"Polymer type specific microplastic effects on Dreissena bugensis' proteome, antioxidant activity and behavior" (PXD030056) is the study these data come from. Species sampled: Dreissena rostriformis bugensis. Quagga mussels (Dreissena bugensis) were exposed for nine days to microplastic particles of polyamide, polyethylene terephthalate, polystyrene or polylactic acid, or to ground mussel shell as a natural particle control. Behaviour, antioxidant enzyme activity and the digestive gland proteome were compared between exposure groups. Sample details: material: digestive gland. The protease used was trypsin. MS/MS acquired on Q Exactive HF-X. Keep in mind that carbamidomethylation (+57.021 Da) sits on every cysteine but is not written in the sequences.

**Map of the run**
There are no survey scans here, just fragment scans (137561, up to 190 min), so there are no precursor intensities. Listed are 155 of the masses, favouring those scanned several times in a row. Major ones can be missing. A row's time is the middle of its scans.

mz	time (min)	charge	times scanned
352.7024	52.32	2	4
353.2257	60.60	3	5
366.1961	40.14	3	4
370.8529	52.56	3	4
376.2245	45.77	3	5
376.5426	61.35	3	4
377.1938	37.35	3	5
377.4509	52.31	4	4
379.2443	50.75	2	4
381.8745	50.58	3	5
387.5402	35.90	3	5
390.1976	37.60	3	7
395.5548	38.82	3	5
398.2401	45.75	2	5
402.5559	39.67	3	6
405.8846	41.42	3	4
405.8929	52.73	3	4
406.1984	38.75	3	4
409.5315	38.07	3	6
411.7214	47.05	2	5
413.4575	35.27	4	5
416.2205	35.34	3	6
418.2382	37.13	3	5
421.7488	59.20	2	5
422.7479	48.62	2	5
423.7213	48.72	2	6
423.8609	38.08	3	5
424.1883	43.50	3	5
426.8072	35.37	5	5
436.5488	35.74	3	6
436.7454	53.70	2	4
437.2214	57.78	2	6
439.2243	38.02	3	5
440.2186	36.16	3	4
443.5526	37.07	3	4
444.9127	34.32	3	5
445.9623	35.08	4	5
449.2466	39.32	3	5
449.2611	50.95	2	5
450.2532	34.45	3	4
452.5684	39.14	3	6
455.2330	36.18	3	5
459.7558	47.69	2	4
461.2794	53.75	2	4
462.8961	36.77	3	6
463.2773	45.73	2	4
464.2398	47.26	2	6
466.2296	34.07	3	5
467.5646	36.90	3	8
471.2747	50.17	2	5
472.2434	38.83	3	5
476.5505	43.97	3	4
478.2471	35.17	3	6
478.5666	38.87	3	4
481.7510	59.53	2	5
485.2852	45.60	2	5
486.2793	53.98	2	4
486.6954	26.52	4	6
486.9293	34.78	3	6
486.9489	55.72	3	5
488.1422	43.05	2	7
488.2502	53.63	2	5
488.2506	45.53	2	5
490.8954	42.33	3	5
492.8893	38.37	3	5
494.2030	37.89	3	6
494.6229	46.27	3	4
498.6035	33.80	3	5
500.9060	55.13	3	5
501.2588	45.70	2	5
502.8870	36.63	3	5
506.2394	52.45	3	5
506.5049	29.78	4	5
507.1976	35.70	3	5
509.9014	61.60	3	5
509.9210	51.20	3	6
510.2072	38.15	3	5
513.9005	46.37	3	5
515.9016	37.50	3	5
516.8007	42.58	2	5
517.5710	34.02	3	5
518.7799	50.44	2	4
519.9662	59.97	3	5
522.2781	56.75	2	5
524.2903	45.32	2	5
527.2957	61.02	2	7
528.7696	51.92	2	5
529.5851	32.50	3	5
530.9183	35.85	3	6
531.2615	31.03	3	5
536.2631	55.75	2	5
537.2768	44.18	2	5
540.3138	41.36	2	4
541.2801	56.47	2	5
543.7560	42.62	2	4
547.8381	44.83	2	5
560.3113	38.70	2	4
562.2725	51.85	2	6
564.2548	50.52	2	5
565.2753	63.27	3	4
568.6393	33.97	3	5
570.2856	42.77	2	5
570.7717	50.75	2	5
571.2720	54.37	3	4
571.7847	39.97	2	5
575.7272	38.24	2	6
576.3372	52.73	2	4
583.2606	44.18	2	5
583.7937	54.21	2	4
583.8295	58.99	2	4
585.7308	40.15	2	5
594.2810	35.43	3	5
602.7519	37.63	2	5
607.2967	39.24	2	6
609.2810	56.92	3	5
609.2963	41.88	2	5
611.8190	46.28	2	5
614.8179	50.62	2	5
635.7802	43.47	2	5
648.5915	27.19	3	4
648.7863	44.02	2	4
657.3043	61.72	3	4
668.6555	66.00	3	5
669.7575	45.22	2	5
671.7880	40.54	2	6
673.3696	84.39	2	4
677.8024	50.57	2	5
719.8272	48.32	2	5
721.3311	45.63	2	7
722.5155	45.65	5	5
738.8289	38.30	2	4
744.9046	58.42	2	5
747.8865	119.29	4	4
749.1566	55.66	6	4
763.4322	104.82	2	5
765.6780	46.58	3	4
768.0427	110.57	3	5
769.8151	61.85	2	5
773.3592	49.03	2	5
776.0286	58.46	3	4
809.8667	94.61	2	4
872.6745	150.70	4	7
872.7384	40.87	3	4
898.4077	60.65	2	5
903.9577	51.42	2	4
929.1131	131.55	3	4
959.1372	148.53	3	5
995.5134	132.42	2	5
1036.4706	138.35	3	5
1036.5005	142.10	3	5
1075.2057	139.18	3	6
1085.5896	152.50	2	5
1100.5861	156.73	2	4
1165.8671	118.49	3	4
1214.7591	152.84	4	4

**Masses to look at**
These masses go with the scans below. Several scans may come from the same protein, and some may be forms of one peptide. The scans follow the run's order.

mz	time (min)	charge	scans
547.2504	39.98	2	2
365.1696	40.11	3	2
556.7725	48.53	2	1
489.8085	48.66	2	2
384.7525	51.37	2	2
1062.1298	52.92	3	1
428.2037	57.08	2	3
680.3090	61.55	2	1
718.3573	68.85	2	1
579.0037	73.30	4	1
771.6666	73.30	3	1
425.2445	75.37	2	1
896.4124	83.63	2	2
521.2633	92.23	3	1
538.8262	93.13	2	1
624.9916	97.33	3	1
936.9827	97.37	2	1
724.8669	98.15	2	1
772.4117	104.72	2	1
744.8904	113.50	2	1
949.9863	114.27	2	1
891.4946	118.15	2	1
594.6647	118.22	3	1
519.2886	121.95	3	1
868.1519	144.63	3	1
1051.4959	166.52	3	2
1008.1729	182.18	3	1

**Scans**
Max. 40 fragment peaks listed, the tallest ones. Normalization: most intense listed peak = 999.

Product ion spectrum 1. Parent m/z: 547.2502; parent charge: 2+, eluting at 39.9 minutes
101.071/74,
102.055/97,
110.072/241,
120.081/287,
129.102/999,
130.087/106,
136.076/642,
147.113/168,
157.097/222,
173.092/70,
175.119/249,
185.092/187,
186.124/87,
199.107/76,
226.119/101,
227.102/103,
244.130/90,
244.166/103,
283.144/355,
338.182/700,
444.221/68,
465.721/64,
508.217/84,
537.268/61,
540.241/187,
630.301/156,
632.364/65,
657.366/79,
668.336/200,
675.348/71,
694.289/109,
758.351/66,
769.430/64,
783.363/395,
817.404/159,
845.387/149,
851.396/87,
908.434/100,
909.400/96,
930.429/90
Matched peaks: 120.081 -> immonium F; 136.076 -> immonium Y; 175.119 -> y1; 244.130 -> internal DK; 283.144 -> a2; 338.182 -> y2; 465.721 -> y7++; 540.241 -> y4; 668.336 -> y5; 783.363 -> y6; 930.429 -> y7
Candidate: YFDKDSYR (prob. 99%)
Source protein: Phytanoyl-CoA dioxygenase family protein (DPMN_008067, A0A9D4MYI4, Dreissena polymorpha)

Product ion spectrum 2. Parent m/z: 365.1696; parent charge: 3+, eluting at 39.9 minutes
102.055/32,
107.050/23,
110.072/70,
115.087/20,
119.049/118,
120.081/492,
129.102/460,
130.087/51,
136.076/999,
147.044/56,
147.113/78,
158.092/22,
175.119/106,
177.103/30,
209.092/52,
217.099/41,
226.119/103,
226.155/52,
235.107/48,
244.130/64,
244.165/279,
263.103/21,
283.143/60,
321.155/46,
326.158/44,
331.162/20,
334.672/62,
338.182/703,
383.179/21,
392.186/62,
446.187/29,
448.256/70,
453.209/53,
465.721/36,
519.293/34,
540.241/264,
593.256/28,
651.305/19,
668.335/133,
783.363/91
The same neutral mass as scan 1, in a different charge state and at about the same time. The peaks in common include scan 1's y1, y2, y4, y5, y6 and y7++.
Matched peaks: 120.081 -> immonium F; 136.076 -> immonium Y; 158.092 -> y1-NH3; 175.119 -> y1; 235.107 -> internal FD-CO; 244.130 -> internal DK; 263.103 -> internal FD; 283.143 -> a2; 321.155 -> y2-NH3; 326.158 -> y5-NH3++; 331.162 -> internal KDS; 334.672 -> y5++; 338.182 -> y2; 383.179 -> y6-H2O++; 392.186 -> y6++; 446.187 -> internal DKDS; 465.721 -> y7++; 540.241 -> y4; 651.305 -> y5-NH3; 668.335 -> y5; 783.363 -> y6
Candidate: YFDKDSYR (prob. 99%)
Source protein: Phytanoyl-CoA dioxygenase family protein (DPMN_008067, A0A9D4MYI4, Dreissena polymorpha)

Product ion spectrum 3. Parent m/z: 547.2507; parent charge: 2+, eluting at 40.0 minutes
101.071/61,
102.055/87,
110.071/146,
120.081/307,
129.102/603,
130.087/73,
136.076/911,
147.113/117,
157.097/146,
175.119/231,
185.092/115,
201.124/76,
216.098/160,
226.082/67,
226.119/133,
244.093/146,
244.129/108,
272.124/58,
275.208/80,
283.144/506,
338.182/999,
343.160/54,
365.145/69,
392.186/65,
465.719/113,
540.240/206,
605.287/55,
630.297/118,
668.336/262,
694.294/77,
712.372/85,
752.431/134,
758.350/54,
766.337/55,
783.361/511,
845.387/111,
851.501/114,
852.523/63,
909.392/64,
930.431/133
Same neutral mass as scan 2, at another charge and at about the same time. The peaks in common include that scan's y1, y2, y4, y5, y6, y6++ and y7++.
Matched peaks: 120.081 -> immonium F; 136.076 -> immonium Y; 175.119 -> y1; 244.129 -> internal DK; 283.144 -> a2; 338.182 -> y2; 392.186 -> y6++; 465.719 -> y7++; 540.240 -> y4; 668.336 -> y5; 766.337 -> y6-NH3; 783.361 -> y6; 930.431 -> y7
Candidate: YFDKDSYR (prob. 99%)
Source protein: Phytanoyl-CoA dioxygenase family protein (DPMN_008067, A0A9D4MYI4, Dreissena polymorpha)

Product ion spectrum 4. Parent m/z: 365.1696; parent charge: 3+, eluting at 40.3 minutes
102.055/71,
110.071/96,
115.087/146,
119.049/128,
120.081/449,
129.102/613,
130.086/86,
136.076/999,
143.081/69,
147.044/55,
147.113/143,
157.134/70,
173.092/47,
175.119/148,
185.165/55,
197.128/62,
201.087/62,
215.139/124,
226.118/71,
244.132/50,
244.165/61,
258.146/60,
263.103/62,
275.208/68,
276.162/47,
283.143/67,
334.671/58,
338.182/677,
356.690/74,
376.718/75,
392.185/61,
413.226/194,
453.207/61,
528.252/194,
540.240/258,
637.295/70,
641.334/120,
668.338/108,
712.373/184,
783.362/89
Same precursor as scan 2 and at about the same time. Shared peaks include scan 2's y1, y2, y4, y5, y5++, y6 and y6++.
Matched peaks: 120.081 -> immonium F; 136.076 -> immonium Y; 175.119 -> y1; 263.103 -> internal FD; 283.143 -> a2; 334.671 -> y5++; 338.182 -> y2; 392.185 -> y6++; 540.240 -> y4; 668.338 -> y5; 783.362 -> y6
Candidate: YFDKDSYR (prob. 98%)
Source protein: Phytanoyl-CoA dioxygenase family protein (DPMN_008067, A0A9D4MYI4, Dreissena polymorpha)

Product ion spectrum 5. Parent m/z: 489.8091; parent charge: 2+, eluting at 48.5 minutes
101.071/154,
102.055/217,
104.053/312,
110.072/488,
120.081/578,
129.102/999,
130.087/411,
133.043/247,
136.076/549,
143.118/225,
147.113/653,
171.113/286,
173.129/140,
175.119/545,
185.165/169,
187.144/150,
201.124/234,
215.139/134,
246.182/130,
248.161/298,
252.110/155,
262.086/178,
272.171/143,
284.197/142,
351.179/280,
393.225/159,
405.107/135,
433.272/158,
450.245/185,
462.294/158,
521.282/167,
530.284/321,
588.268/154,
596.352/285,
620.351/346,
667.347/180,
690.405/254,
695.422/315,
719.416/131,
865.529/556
Matched peaks: 110.072 -> immonium H; 129.102 -> y1-H2O; 130.087 -> y1-NH3; 143.118 -> a2; 147.113 -> y1; 171.113 -> b2; 246.182 -> y2; 284.197 -> b3; 351.179 -> internal VNH; 433.272 -> y8++; 450.245 -> internal VNHV; 596.352 -> y5; 695.422 -> y6; 865.529 -> y8
Candidate: IGLVNHVVK (prob. 99%)
Source protein: Methylglutaconyl-CoA hydratase, mitochondrial (DPMN_129777, A0A9D4H6G6, Dreissena polymorpha)

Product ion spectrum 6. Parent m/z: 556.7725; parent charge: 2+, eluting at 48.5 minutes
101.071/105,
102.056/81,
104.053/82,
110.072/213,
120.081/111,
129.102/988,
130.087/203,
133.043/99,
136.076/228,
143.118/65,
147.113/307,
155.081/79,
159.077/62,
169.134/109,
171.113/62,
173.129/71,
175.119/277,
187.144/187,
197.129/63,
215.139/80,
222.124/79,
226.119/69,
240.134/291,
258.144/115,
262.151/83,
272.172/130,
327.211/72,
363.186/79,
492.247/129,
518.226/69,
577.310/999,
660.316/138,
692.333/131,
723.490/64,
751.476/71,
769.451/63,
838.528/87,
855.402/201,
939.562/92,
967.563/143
Matched peaks: 102.056 -> a1; 120.081 -> immonium F; 136.076 -> immonium Y; 159.077 -> internal SA; 175.119 -> y1; 240.134 -> b2-H2O; 258.144 -> b2; 492.247 -> y8++; 518.226 -> b4-H2O; 577.310 -> y5; 692.333 -> y6; 855.402 -> y7
Candidate: EKYDPSAFR (prob. 99%)
Source protein: W2 domain-containing protein (DPMN_001993, A0A9D4MLZ7, Dreissena polymorpha)

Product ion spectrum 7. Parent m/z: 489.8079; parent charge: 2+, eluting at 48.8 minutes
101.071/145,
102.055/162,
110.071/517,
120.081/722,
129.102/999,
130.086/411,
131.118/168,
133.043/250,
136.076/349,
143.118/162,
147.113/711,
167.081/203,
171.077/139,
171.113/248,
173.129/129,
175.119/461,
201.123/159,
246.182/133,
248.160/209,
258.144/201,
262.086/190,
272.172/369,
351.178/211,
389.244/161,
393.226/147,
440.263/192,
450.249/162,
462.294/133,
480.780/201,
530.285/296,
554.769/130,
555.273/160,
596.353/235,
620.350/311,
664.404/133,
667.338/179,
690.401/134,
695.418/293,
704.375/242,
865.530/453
Same precursor as scan 5 and at about the same time. Recurring here: scan 5's b2, y1, y2, y5, y6 and y8.
Matched peaks: 110.071 -> immonium H; 129.102 -> y1-H2O; 130.086 -> y1-NH3; 143.118 -> a2; 147.113 -> y1; 171.113 -> b2; 246.182 -> y2; 351.178 -> internal VNH; 450.249 -> internal VNHV; 596.353 -> y5; 695.418 -> y6; 865.530 -> y8
Candidate: IGLVNHVVK (prob. 99%)
Source protein: Methylglutaconyl-CoA hydratase, mitochondrial (DPMN_129777, A0A9D4H6G6, Dreissena polymorpha)

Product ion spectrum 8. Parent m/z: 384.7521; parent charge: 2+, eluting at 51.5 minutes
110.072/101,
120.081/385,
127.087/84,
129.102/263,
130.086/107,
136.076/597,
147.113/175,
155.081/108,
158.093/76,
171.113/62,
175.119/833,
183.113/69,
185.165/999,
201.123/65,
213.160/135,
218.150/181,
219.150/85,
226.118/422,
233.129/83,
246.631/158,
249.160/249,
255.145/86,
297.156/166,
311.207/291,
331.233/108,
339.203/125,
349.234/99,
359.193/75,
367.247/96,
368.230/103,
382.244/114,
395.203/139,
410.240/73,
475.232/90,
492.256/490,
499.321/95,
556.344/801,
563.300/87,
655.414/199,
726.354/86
Matched peaks: 129.102 -> y1-H2O; 130.086 -> y1-NH3; 147.113 -> y1; 185.165 -> a2; 201.123 -> y2-NH3; 213.160 -> b2; 218.150 -> y2; 226.118 -> internal GPA; 331.233 -> y3; 339.203 -> internal GPAL; 499.321 -> y5; 556.344 -> y6; 655.414 -> y7
Candidate: LVGPALAK (prob. 99%)
Source protein: Methylglutaconyl-CoA hydratase, mitochondrial (DPMN_129777, A0A9D4H6G6, Dreissena polymorpha)

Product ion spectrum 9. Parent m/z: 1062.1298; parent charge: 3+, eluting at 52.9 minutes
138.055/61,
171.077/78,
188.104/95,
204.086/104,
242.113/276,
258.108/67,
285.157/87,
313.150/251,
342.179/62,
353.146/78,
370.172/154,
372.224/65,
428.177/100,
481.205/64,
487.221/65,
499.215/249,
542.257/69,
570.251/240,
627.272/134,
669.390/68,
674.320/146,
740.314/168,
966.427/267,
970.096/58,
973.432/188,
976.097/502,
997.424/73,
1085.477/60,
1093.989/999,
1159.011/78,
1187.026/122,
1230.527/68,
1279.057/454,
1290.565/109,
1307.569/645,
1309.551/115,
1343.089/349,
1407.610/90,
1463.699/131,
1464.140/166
Matched peaks: none
Candidate: none found

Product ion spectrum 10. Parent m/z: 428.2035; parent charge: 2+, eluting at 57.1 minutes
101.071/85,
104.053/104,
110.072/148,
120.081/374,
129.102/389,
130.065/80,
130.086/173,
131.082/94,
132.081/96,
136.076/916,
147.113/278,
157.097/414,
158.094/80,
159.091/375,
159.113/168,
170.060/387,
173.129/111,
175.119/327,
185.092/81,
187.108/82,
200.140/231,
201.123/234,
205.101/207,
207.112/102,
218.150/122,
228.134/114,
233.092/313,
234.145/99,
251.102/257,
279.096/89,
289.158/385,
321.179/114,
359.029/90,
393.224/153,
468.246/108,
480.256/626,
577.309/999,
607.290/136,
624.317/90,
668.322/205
Matched peaks: 120.081 -> immonium F; 136.076 -> immonium Y; 157.097 -> internal PS-CO; 158.094 -> y1-NH3; 175.119 -> y1; 185.092 -> internal PS; 251.102 -> a2; 279.096 -> b2; 289.158 -> y5++; 393.224 -> y3; 480.256 -> y4; 577.309 -> y5
Candidate: YDPSAFR (prob. 55%)
Source protein: W2 domain-containing protein (DPMN_001993, A0A9D4MLZ7, Dreissena polymorpha), if the peptide is right

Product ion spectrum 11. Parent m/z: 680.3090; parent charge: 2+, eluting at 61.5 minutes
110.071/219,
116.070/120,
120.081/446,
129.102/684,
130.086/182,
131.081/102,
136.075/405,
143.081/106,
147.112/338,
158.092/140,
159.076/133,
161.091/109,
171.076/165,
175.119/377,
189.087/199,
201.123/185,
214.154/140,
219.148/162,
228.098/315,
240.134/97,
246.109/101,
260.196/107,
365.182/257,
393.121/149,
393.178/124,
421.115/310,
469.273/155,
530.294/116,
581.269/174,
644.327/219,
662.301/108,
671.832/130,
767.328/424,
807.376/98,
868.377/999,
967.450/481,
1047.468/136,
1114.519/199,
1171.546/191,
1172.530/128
Matched peaks: 120.081 -> immonium F; 131.081 -> internal TG-CO; 136.075 -> immonium Y; 158.092 -> y1-NH3; 159.076 -> internal TG; 161.091 -> a2; 171.076 -> b2-H2O; 175.119 -> y1; 189.087 -> b2; 201.123 -> internal VT; 228.098 -> b3-H2O; 246.109 -> b3; 365.182 -> a4; 393.178 -> b4; 581.269 -> y4; 767.328 -> y6; 868.377 -> y7; 967.450 -> y8; 1114.519 -> y9; 1171.546 -> y10
Candidate: STGFVTGEQYDR (prob. 99%)
Source protein: SPEF2 C-terminal domain-containing protein (DPMN_039644, A0A9D4CWA3, Dreissena polymorpha)

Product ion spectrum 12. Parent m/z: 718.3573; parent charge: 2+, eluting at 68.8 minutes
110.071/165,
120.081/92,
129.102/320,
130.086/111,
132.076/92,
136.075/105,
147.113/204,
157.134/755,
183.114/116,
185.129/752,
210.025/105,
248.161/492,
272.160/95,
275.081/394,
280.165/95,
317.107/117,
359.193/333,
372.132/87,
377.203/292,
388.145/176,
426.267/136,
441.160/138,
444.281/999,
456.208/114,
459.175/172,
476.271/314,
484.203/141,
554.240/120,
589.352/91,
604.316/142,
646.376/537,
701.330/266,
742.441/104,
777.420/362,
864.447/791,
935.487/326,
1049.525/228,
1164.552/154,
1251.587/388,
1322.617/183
Matched peaks: 129.102 -> y1-H2O; 130.086 -> y1-NH3; 147.113 -> y1; 157.134 -> a2; 185.129 -> b2; 248.161 -> y2; 272.160 -> b3; 317.107 -> internal SDN; 359.193 -> y3-H2O; 377.203 -> y3; 388.145 -> internal ASDN; 476.271 -> y4; 484.203 -> b5-NH3; 589.352 -> y5; 646.376 -> y6; 777.420 -> y7; 864.447 -> y8; 935.487 -> y9; 1049.525 -> y10; 1164.552 -> y11; 1251.587 -> y12; 1322.617 -> y13
Candidate: IASDNASMGLVETK (prob. 99%)
Source protein: Methylglutaconyl-CoA hydratase, mitochondrial (DPMN_129777, A0A9D4H6G6, Dreissena polymorpha)

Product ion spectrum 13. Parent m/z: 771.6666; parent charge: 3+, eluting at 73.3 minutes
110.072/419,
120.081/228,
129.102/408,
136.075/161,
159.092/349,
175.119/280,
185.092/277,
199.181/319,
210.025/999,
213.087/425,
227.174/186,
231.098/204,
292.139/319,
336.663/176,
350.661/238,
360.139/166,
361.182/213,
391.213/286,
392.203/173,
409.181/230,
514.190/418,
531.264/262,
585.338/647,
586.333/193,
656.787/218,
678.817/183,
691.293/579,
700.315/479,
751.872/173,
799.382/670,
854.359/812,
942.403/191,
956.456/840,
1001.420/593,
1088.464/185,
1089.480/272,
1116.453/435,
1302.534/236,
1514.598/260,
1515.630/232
Matched peaks: 110.072 -> immonium H; 120.081 -> immonium F; 136.075 -> immonium Y; 159.092 -> immonium W; 175.119 -> y1; 185.092 -> b2; 213.087 -> internal PD; 292.139 -> internal HPG; 350.661 -> b7++; 409.181 -> b4; 514.190 -> internal PDWD; 531.264 -> y4; 656.787 -> b12++; 691.293 -> y5; 700.315 -> b7; 799.382 -> b8; 854.359 -> y6; 1001.420 -> y7; 1116.453 -> y8; 1302.534 -> y9; 1514.598 -> y11
Candidate: SPSHPGHVPDWDFYCNQNR (prob. 99%)
Source protein: Phytanoyl-CoA dioxygenase family protein (DPMN_008067, A0A9D4MYI4, Dreissena polymorpha)

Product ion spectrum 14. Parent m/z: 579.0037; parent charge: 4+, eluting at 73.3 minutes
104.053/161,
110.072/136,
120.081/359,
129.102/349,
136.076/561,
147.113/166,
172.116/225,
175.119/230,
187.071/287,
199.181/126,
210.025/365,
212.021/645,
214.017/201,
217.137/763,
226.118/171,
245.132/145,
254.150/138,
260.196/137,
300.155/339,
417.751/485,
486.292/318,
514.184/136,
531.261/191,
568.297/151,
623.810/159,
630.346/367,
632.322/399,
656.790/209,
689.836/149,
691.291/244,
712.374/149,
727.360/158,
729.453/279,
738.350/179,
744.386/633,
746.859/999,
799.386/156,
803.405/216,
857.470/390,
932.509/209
Same neutral mass as scan 13, at another charge and at about the same time. Shared peaks include that scan's b8, b12++, y1, y4 and y5.
Matched peaks: 110.072 -> immonium H; 120.081 -> immonium F; 136.076 -> immonium Y; 175.119 -> y1; 531.261 -> y4; 656.790 -> b12++; 691.291 -> y5; 799.386 -> b8
Candidate: SPSHPGHVPDWDFYCNQNR (prob. 90%)
Source protein: Phytanoyl-CoA dioxygenase family protein (DPMN_008067, A0A9D4MYI4, Dreissena polymorpha)

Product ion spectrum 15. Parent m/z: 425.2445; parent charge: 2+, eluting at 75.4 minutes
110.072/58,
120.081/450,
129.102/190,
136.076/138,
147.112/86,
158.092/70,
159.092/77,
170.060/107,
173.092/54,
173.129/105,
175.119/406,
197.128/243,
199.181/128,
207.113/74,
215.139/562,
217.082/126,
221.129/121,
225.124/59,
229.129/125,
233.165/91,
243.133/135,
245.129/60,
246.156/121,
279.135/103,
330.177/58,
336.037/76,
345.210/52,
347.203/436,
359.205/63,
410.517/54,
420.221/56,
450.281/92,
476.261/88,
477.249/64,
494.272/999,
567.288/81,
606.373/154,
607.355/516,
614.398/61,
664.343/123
Matched peaks: 120.081 -> immonium F; 158.092 -> y1-NH3; 173.092 -> internal TA; 175.119 -> y1; 215.139 -> a2; 225.124 -> b2-H2O; 229.129 -> y2-NH3; 243.133 -> b2; 246.156 -> y2; 330.177 -> y3-NH3; 347.203 -> y3; 476.261 -> y4-H2O; 477.249 -> y4-NH3; 494.272 -> y4; 607.355 -> y5
Candidate: ELIFTAR (prob. 90%)
Source protein: Methylglutaconyl-CoA hydratase, mitochondrial (DPMN_129777, A0A9D4H6G6, Dreissena polymorpha)

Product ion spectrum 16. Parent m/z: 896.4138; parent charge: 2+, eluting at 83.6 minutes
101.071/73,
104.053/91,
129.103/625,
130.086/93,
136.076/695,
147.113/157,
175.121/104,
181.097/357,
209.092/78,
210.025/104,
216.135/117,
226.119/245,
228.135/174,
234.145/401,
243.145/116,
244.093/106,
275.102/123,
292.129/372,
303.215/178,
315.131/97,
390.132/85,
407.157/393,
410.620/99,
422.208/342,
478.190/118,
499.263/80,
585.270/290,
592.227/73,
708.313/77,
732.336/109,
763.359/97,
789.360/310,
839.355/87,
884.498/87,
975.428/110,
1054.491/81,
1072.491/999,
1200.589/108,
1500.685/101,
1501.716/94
Matched peaks: 101.071 -> immonium Q; 104.053 -> immonium M; 129.103 -> y1-H2O; 130.086 -> y1-NH3; 136.076 -> immonium Y; 147.113 -> y1; 216.135 -> y2-H2O; 234.145 -> y2; 243.145 -> internal NK; 244.093 -> internal QD; 275.102 -> b2-NH3; 292.129 -> b2; 315.131 -> internal QDA; 390.132 -> b3-NH3; 407.157 -> b3; 422.208 -> y4; 478.190 -> b4; 585.270 -> y5; 592.227 -> b5; 708.313 -> internal PWGFYG; 732.336 -> y6; 789.360 -> y7; 975.428 -> y8; 1054.491 -> y9-H2O; 1072.491 -> y9; 1200.589 -> y10; 1500.685 -> y13
Candidate: YQDANKPWGFYGMSK (prob. 99%)
Source protein: Phytanoyl-CoA dioxygenase family protein (DPMN_008067, A0A9D4MYI4, Dreissena polymorpha)

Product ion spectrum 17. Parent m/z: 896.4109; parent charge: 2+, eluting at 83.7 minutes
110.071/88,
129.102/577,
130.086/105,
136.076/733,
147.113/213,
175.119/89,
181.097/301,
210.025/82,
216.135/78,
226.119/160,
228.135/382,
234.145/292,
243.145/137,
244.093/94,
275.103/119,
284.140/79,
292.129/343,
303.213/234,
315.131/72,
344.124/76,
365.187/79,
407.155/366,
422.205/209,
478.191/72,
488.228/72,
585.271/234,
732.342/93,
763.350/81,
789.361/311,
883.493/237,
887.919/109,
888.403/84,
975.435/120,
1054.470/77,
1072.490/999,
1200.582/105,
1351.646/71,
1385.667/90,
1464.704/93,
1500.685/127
Same precursor as scan 16 and at about the same time. Shared peaks include that scan's y4, y5, y6, y7, y8, y9, y10 and y13.
Matched peaks: 129.102 -> y1-H2O; 130.086 -> y1-NH3; 136.076 -> immonium Y; 147.113 -> y1; 216.135 -> y2-H2O; 234.145 -> y2; 243.145 -> internal NK; 244.093 -> internal QD; 275.103 -> b2-NH3; 284.140 -> internal PW; 292.129 -> b2; 315.131 -> internal QDA; 365.187 -> y3; 407.155 -> b3; 422.205 -> y4; 478.191 -> b4; 488.228 -> y8++; 585.271 -> y5; 732.342 -> y6; 789.361 -> y7; 975.435 -> y8; 1054.470 -> y9-H2O; 1072.490 -> y9; 1200.582 -> y10; 1385.667 -> y12; 1500.685 -> y13
Candidate: YQDANKPWGFYGMSK (prob. 99%)
Source protein: Phytanoyl-CoA dioxygenase family protein (DPMN_008067, A0A9D4MYI4, Dreissena polymorpha)

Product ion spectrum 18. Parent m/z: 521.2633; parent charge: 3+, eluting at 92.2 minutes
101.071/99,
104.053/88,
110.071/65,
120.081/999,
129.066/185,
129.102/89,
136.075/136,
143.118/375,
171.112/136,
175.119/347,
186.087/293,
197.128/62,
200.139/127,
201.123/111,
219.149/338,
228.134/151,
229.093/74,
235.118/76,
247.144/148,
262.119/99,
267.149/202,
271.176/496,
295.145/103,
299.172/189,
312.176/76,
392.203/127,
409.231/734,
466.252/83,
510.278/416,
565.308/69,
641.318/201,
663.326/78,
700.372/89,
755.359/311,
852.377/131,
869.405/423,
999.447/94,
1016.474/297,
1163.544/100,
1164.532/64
Matched peaks: 101.071 -> a2; 104.053 -> immonium M; 110.071 -> immonium H; 120.081 -> immonium F; 129.066 -> b2; 143.118 -> internal GI-CO; 171.112 -> internal GI; 175.119 -> y1; 186.087 -> b3; 219.149 -> internal VF-CO; 228.134 -> internal GGI; 229.093 -> internal NN; 235.118 -> internal PH; 247.144 -> internal VF; 262.119 -> internal FN; 267.149 -> internal FF-CO; 271.176 -> a4; 295.145 -> internal FF; 299.172 -> b4; 312.176 -> y2; 392.203 -> y3-NH3; 409.231 -> y3; 510.278 -> y4; 641.318 -> y5; 755.359 -> y6; 852.377 -> y7-NH3; 869.405 -> y7; 999.447 -> y8-NH3; 1016.474 -> y8; 1163.544 -> y9
Candidate: AGGIVFFNNMTPHR via the M+1 peak (prob. 99%)
Source protein: Phytanoyl-CoA dioxygenase family protein (DPMN_008067, A0A9D4MYI4, Dreissena polymorpha)

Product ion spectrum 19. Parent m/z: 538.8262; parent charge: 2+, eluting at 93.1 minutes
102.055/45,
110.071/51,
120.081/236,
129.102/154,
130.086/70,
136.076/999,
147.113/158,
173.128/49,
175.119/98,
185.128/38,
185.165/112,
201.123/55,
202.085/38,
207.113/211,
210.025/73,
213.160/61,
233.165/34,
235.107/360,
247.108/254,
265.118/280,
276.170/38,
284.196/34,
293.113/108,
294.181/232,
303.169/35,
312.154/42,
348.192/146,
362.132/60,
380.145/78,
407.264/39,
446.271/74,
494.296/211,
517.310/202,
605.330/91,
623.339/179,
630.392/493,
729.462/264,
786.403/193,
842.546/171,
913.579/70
Matched peaks: 136.076 -> immonium Y; 173.128 -> internal TV-CO; 175.119 -> y1; 185.128 -> internal AL; 185.165 -> internal LV-CO; 201.123 -> internal TV; 207.113 -> a2; 213.160 -> internal LV; 235.107 -> b2; 284.196 -> internal ALV; 348.192 -> b3; 446.271 -> y4; 517.310 -> y5; 630.392 -> y6; 729.462 -> y7; 842.546 -> y8; 913.579 -> y9
Candidate: YALVLATVAR (prob. 99%)
Source protein: W2 domain-containing protein (DPMN_001993, A0A9D4MLZ7, Dreissena polymorpha)

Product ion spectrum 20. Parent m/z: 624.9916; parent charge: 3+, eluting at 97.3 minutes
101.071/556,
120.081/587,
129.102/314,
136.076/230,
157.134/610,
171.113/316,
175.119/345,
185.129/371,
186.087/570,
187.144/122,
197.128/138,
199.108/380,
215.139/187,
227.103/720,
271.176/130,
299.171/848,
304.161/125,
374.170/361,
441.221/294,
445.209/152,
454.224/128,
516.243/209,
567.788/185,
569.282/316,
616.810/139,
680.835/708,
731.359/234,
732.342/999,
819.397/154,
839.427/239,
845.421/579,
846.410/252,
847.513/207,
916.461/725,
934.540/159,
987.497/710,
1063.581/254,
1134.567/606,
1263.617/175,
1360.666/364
Matched peaks: 101.071 -> immonium Q; 120.081 -> immonium F; 136.076 -> immonium Y; 157.134 -> internal AL-CO; 171.113 -> b2; 175.119 -> y1; 185.129 -> internal AL; 186.087 -> internal GQ; 187.144 -> internal LT-CO; 197.128 -> internal LT-H2O; 199.108 -> internal TP; 215.139 -> internal LT; 227.103 -> internal PE; 271.176 -> a3; 299.171 -> b3; 304.161 -> y2; 374.170 -> internal PEF; 441.221 -> y3; 445.209 -> internal PEFA; 516.243 -> internal PEFAA; 567.788 -> y9++; 569.282 -> y4; 680.835 -> y11++; 731.359 -> y12++; 732.342 -> y5; 845.421 -> y6; 916.461 -> y7; 987.497 -> y8; 1134.567 -> y9; 1263.617 -> y10; 1360.666 -> y11
Candidate: LGQLTPEFAALYQHER (prob. 99%)
Source protein: Phytanoyl-CoA dioxygenase family protein (DPMN_008067, A0A9D4MYI4, Dreissena polymorpha)

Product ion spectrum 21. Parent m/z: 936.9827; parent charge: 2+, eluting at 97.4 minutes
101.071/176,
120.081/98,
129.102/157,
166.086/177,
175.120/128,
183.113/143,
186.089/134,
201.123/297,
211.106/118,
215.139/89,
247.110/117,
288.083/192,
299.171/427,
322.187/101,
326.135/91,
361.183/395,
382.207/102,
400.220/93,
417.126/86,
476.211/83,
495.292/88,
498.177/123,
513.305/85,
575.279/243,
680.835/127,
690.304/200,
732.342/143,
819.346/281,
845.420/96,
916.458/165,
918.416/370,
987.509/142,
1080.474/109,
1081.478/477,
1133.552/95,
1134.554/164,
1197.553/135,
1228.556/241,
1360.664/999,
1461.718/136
The same neutral mass as scan 20, at another charge and at about the same time. Shared peaks include scan 20's y1, y5, y6, y7, y8, y9, y11 and y11++.
Matched peaks: 101.071 -> immonium Q; 120.081 -> immonium F; 175.120 -> y1; 299.171 -> b3; 400.220 -> internal GQLT; 495.292 -> b5-H2O; 513.305 -> b5; 680.835 -> y11++; 732.342 -> y5; 845.420 -> y6; 916.458 -> y7; 987.509 -> y8; 1134.554 -> y9; 1360.664 -> y11; 1461.718 -> y12
Candidate: LGQLTPEFAALYQHER (prob. 99%)
Source protein: Phytanoyl-CoA dioxygenase family protein (DPMN_008067, A0A9D4MYI4, Dreissena polymorpha)

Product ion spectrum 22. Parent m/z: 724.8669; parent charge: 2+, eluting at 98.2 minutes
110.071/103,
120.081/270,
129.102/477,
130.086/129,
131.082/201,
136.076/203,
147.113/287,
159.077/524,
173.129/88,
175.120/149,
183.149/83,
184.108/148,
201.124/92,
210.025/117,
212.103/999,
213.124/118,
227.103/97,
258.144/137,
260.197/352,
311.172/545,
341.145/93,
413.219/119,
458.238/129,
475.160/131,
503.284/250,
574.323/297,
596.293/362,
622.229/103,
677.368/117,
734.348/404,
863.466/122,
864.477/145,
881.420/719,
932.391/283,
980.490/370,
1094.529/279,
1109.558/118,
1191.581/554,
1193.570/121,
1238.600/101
Matched peaks: 120.081 -> immonium F; 129.102 -> y1-H2O; 130.086 -> y1-NH3; 131.082 -> a2; 147.113 -> y1; 159.077 -> b2; 184.108 -> internal PN-CO; 212.103 -> internal PN; 258.144 -> b3; 260.197 -> y2; 311.172 -> internal VPN; 458.238 -> internal PNVF; 503.284 -> y5; 574.323 -> y6; 596.293 -> y11++; 734.348 -> y7; 881.420 -> y8; 980.490 -> y9; 1094.529 -> y10; 1191.581 -> y11
Candidate: SAVPNVFCAGADLK (prob. 99%)
Source protein: Methylglutaconyl-CoA hydratase, mitochondrial (DPMN_129777, A0A9D4H6G6, Dreissena polymorpha)

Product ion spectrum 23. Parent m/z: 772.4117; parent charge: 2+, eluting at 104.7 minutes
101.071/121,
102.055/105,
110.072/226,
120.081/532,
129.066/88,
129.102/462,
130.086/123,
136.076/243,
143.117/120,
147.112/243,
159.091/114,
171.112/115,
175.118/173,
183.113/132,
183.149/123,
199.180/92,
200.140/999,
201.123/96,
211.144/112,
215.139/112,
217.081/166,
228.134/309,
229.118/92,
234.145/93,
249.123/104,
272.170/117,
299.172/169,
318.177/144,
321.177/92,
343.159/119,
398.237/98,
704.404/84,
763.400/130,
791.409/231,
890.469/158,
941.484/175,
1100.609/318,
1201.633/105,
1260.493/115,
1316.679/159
Matched peaks: 129.102 -> y1-H2O; 130.086 -> y1-NH3; 147.112 -> y1; 183.113 -> internal VT-H2O; 183.149 -> internal PI-CO; 200.140 -> a2; 201.123 -> internal VT; 211.144 -> internal PI; 217.081 -> internal DT; 228.134 -> b2; 229.118 -> internal ID; 318.177 -> y3; 343.159 -> b3; 763.400 -> p-H2O++; 791.409 -> y7; 890.469 -> y8; 1100.609 -> y10; 1316.679 -> y12
Candidate: NIDTPIVTCLVGNK (prob. 99%)
Source protein: Uncharacterized protein (DPMN_033306, A0A9D4M5G8, Dreissena polymorpha)

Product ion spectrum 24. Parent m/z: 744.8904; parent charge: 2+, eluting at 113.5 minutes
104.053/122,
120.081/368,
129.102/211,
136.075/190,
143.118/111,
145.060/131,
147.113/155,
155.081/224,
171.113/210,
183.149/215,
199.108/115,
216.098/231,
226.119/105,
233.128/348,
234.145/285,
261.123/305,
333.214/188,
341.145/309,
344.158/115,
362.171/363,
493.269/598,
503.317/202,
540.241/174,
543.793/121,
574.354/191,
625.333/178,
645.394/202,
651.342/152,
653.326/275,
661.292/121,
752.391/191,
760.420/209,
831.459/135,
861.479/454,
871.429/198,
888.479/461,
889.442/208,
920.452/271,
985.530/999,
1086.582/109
Matched peaks: 120.081 -> immonium F; 129.102 -> y1-H2O; 136.075 -> immonium Y; 143.118 -> a2; 147.113 -> y1; 171.113 -> b2; 920.452 -> y8
Candidate: AVSPTIGASFFTYK (prob. 60%)
Source protein: Uncharacterized protein (DPMN_033306, A0A9D4M5G8, Dreissena polymorpha), if the peptide is right

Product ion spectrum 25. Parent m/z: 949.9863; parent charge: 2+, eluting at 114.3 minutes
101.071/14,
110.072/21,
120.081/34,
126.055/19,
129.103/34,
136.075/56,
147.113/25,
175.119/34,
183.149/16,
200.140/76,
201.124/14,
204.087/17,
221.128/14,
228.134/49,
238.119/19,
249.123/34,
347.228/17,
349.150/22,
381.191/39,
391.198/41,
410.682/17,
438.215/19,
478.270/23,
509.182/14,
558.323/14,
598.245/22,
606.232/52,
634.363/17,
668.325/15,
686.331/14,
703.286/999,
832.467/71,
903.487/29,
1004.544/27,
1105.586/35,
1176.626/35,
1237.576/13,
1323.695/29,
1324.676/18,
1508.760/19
Matched peaks: 101.071 -> immonium Q; 120.081 -> immonium F; 129.103 -> y1-H2O; 136.075 -> immonium Y; 147.113 -> y1; 200.140 -> a2; 228.134 -> b2; 347.228 -> y3; 349.150 -> internal YGQ; 391.198 -> b3; 478.270 -> y4; 634.363 -> y6; 832.467 -> y8; 903.487 -> y9; 1004.544 -> y10; 1105.586 -> y11; 1176.626 -> y12; 1323.695 -> y13; 1508.760 -> y15
Candidate: NLYGQFATTAPTGVMSIK (prob. 99%)
Source protein: SPEF2 C-terminal domain-containing protein (DPMN_039644, A0A9D4CWA3, Dreissena polymorpha)

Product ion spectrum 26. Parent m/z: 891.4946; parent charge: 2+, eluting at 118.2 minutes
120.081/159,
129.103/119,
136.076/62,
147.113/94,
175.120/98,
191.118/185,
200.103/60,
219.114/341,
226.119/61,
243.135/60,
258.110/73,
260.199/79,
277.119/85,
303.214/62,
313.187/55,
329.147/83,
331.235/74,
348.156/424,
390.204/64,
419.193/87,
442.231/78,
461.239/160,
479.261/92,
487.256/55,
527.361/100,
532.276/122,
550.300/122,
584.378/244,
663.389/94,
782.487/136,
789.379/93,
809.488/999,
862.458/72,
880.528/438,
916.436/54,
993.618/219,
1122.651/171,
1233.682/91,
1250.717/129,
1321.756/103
Matched peaks: 120.081 -> immonium F; 129.103 -> y1-H2O; 147.113 -> y1; 191.118 -> a2; 200.103 -> internal AQ; 219.114 -> b2; 226.119 -> internal PQ; 243.135 -> internal EL; 258.110 -> internal QE; 260.199 -> y2; 277.119 -> internal FE; 313.187 -> internal LAQ; 329.147 -> internal AQE; 331.235 -> y3; 348.156 -> b3; 390.204 -> internal FEL; 442.231 -> internal ELAQ; 461.239 -> b4; 479.261 -> internal PQGPV; 527.361 -> y5; 532.276 -> b5; 550.300 -> internal PQGPVA; 584.378 -> y6; 789.379 -> b7; 809.488 -> y8; 880.528 -> y9; 993.618 -> y10; 1122.651 -> y11; 1233.682 -> y12-NH3; 1250.717 -> y12; 1321.756 -> y13
Candidate: AFELAQEIAPQGPVALK (prob. 99%)
Source protein: Methylglutaconyl-CoA hydratase, mitochondrial (DPMN_129777, A0A9D4H6G6, Dreissena polymorpha)

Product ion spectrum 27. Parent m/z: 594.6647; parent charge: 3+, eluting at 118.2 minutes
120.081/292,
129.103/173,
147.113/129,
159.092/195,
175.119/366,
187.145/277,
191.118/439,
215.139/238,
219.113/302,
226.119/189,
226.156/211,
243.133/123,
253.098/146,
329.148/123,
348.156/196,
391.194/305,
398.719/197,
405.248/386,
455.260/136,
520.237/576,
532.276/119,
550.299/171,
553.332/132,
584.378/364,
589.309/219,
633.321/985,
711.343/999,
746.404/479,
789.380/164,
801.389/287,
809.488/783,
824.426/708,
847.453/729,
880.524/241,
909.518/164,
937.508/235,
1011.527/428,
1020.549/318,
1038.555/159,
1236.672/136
The same neutral mass as scan 26, at another charge and at about the same time. The peaks in common include scan 26's b2, b3, b5, b7, y1, y6, y8 and y9.
Matched peaks: 120.081 -> immonium F; 129.103 -> y1-H2O; 147.113 -> y1; 191.118 -> a2; 219.113 -> b2; 329.148 -> internal AQE; 348.156 -> b3; 405.248 -> y8++; 532.276 -> b5; 550.299 -> internal PQGPVA; 584.378 -> y6; 789.380 -> b7; 809.488 -> y8; 847.453 -> y16-NH3++; 880.524 -> y9
Candidate: AFELAQEIAPQGPVALK (prob. 99%)
Source protein: Methylglutaconyl-CoA hydratase, mitochondrial (DPMN_129777, A0A9D4H6G6, Dreissena polymorpha)
Probably co-isolated: GPVREGDILTLLESER (3+), giving 175.119 -> y1; 391.194 -> y3; 520.237 -> y4; 633.321 -> y5; 711.343 -> b7; 746.404 -> y6; 824.426 -> b8; 937.508 -> b9; 1038.555 -> b10

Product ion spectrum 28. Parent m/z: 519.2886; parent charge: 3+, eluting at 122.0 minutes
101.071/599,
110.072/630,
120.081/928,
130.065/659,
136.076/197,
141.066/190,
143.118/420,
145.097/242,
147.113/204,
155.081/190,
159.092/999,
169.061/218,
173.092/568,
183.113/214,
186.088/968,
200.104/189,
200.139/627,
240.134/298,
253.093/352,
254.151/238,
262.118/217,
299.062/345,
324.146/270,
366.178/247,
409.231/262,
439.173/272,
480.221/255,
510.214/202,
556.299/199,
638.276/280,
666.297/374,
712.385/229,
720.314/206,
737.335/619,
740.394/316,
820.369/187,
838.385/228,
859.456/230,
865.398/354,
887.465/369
Matched peaks: 110.072 -> immonium H; 120.081 -> immonium F; 147.113 -> y1; 169.061 -> b2-NH3; 186.088 -> b2; 366.178 -> internal DHL; 740.394 -> y6; 887.465 -> y7
Candidate: ANVLSALFEDHLVK (prob. 90%)
Source protein: W2 domain-containing protein (DPMN_001993, A0A9D4MLZ7, Dreissena polymorpha)
Probably co-isolated: GIFNYTFGVFPHR (3+), giving 409.231 -> y3; 556.299 -> y4; 712.385 -> y6; 859.456 -> y7

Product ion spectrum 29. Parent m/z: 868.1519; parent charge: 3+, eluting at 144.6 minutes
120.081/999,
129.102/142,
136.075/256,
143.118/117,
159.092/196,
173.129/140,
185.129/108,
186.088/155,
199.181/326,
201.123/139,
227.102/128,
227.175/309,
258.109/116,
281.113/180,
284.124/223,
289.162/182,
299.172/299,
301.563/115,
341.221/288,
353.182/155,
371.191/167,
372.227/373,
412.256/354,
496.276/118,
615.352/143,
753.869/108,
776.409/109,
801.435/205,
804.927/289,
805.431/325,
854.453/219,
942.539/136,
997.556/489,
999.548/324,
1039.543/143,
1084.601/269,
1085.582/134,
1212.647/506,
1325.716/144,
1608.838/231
Matched peaks: 129.102 -> y1-H2O; 159.092 -> immonium W; 185.129 -> internal AI; 186.088 -> internal NA; 199.181 -> a2; 227.102 -> internal PE; 227.175 -> b2; 258.109 -> internal EQ; 284.124 -> internal GPE; 299.172 -> y5-H2O++; 341.221 -> b3; 353.182 -> internal IEQ-H2O; 371.191 -> internal IEQ; 412.256 -> b4; 615.352 -> y5; 776.409 -> y14++; 801.435 -> y6; 804.927 -> y15++; 805.431 -> y15++ iso1; 854.453 -> y16++; 997.556 -> y8; 1039.543 -> y19++; 1084.601 -> y9; 1212.647 -> y11; 1325.716 -> y12; 1608.838 -> y15
Candidate: LLNAIEQLVGPEIGASPVWNTRPK (prob. 99%)
Source protein: Phytanoyl-CoA dioxygenase family protein (DPMN_008067, A0A9D4MYI4, Dreissena polymorpha)

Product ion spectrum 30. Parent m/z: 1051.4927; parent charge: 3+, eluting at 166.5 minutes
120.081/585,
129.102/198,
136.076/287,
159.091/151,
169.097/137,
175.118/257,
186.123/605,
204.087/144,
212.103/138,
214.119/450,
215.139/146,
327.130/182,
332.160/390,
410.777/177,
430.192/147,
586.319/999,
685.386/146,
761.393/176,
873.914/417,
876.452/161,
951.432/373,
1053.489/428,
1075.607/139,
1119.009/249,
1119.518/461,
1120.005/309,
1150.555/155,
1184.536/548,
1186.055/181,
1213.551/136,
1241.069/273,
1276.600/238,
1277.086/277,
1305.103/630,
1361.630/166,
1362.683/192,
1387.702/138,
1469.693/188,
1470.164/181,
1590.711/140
Matched peaks: none
Candidate: not identified

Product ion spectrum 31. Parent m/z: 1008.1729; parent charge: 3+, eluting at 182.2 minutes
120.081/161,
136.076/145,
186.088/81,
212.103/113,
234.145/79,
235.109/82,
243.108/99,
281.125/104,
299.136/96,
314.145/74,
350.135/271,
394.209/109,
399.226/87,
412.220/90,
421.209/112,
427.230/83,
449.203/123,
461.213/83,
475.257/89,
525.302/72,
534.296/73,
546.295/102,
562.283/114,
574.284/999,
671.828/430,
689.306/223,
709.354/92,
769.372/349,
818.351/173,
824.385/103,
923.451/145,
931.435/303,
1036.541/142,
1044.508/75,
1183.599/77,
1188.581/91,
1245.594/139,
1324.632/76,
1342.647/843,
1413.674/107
Matched peaks: 120.081 -> immonium F; 136.076 -> immonium Y; 186.088 -> internal GQ; 212.103 -> internal PGG; 234.145 -> y2; 235.109 -> b2; 243.108 -> internal GGQ; 299.136 -> internal PGGS; 314.145 -> internal AGGQ; 350.135 -> b3; 399.226 -> internal ADVL; 412.220 -> internal PGGSI; 421.209 -> a4; 449.203 -> b4; 475.257 -> internal DVLF; 525.302 -> internal PGGSIL; 562.283 -> b5; 574.284 -> y5; 671.828 -> y13++; 689.306 -> y6; 709.354 -> b6; 818.351 -> y7; 824.385 -> b7; 923.451 -> b8; 931.435 -> y8; 1036.541 -> b9; 1044.508 -> y9; 1183.599 -> b10; 1188.581 -> y11; 1245.594 -> y12; 1324.632 -> y13-H2O; 1342.647 -> y13; 1413.674 -> y14
Candidate: YADVLFDVLFAGGQLAPGGSILEDPDQSK (prob. 99%)
Source protein: W2 domain-containing protein (DPMN_001993, A0A9D4MLZ7, Dreissena polymorpha)

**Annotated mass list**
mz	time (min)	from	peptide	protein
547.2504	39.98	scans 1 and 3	YFDKDSYR	Phytanoyl-CoA dioxygenase family protein (A0A9D4MYI4)
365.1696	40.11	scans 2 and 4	YFDKDSYR	Phytanoyl-CoA dioxygenase family protein (A0A9D4MYI4)
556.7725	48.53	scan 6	EKYDPSAFR	W2 domain-containing protein (A0A9D4MLZ7)
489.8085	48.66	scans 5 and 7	IGLVNHVVK	Methylglutaconyl-CoA hydratase, mitochondrial (A0A9D4H6G6)
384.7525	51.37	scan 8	LVGPALAK	Methylglutaconyl-CoA hydratase, mitochondrial (A0A9D4H6G6)
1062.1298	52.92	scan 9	unassigned	-
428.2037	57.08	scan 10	YDPSAFR (uncertain)	W2 domain-containing protein (A0A9D4MLZ7), if the peptide is right
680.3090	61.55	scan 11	STGFVTGEQYDR	SPEF2 C-terminal domain-containing protein (A0A9D4CWA3)
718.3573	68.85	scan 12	IASDNASMGLVETK	Methylglutaconyl-CoA hydratase, mitochondrial (A0A9D4H6G6)
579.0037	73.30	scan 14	SPSHPGHVPDWDFYCNQNR	Phytanoyl-CoA dioxygenase family protein (A0A9D4MYI4)
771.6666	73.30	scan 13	SPSHPGHVPDWDFYCNQNR	Phytanoyl-CoA dioxygenase family protein (A0A9D4MYI4)
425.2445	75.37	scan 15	ELIFTAR	Methylglutaconyl-CoA hydratase, mitochondrial (A0A9D4H6G6)
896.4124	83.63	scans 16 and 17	YQDANKPWGFYGMSK	Phytanoyl-CoA dioxygenase family protein (A0A9D4MYI4)
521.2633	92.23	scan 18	AGGIVFFNNMTPHR via the M+1 peak	Phytanoyl-CoA dioxygenase family protein (A0A9D4MYI4)
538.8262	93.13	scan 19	YALVLATVAR	W2 domain-containing protein (A0A9D4MLZ7)
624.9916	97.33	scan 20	LGQLTPEFAALYQHER	Phytanoyl-CoA dioxygenase family protein (A0A9D4MYI4)
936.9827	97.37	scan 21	LGQLTPEFAALYQHER	Phytanoyl-CoA dioxygenase family protein (A0A9D4MYI4)
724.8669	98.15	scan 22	SAVPNVFCAGADLK	Methylglutaconyl-CoA hydratase, mitochondrial (A0A9D4H6G6)
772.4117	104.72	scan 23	NIDTPIVTCLVGNK	Uncharacterized protein (A0A9D4M5G8)
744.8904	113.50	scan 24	AVSPTIGASFFTYK (uncertain)	Uncharacterized protein (A0A9D4M5G8), if the peptide is right
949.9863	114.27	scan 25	NLYGQFATTAPTGVMSIK	SPEF2 C-terminal domain-containing protein (A0A9D4CWA3)
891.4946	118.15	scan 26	AFELAQEIAPQGPVALK	Methylglutaconyl-CoA hydratase, mitochondrial (A0A9D4H6G6)
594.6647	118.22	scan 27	AFELAQEIAPQGPVALK	Methylglutaconyl-CoA hydratase, mitochondrial (A0A9D4H6G6)
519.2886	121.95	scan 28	ANVLSALFEDHLVK	W2 domain-containing protein (A0A9D4MLZ7)
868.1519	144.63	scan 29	LLNAIEQLVGPEIGASPVWNTRPK	Phytanoyl-CoA dioxygenase family protein (A0A9D4MYI4)
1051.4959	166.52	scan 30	unassigned	-
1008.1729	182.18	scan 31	YADVLFDVLFAGGQLAPGGSILEDPDQSK	W2 domain-containing protein (A0A9D4MLZ7)

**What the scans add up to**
- Scans 1, 2, 3, 4, 13, 14, 16, 17, 18, 20, 21 and 29: 6 peptides of Phytanoyl-CoA dioxygenase family protein (DPMN_008067, A0A9D4MYI4, Dreissena polymorpha). These scans cover residues 117-156, 173-180, 249-262, 279-293 and 299-317 of its 367 residues.
- Scans 5, 7, 8, 12, 15, 22, 26 and 27: 6 peptides of Methylglutaconyl-CoA hydratase, mitochondrial (DPMN_129777, A0A9D4H6G6, Dreissena polymorpha). These scans cover residues 90-103, 157-170, 186-200, 210-218 and 230-246 of its 298 residues.
- Scans 6, 19, 28 and 31: 4 peptides of W2 domain-containing protein (DPMN_001993, A0A9D4MLZ7, Dreissena polymorpha). These scans cover residues 76-84, 115-143, 219-232 and 378-387 of its 468 residues. Scan 10 may belong here too.
- Scans 11 and 25: 2 peptides of SPEF2 C-terminal domain-containing protein (DPMN_039644, A0A9D4CWA3, Dreissena polymorpha). These scans cover residues 154-171 and 251-262 of its 473 residues.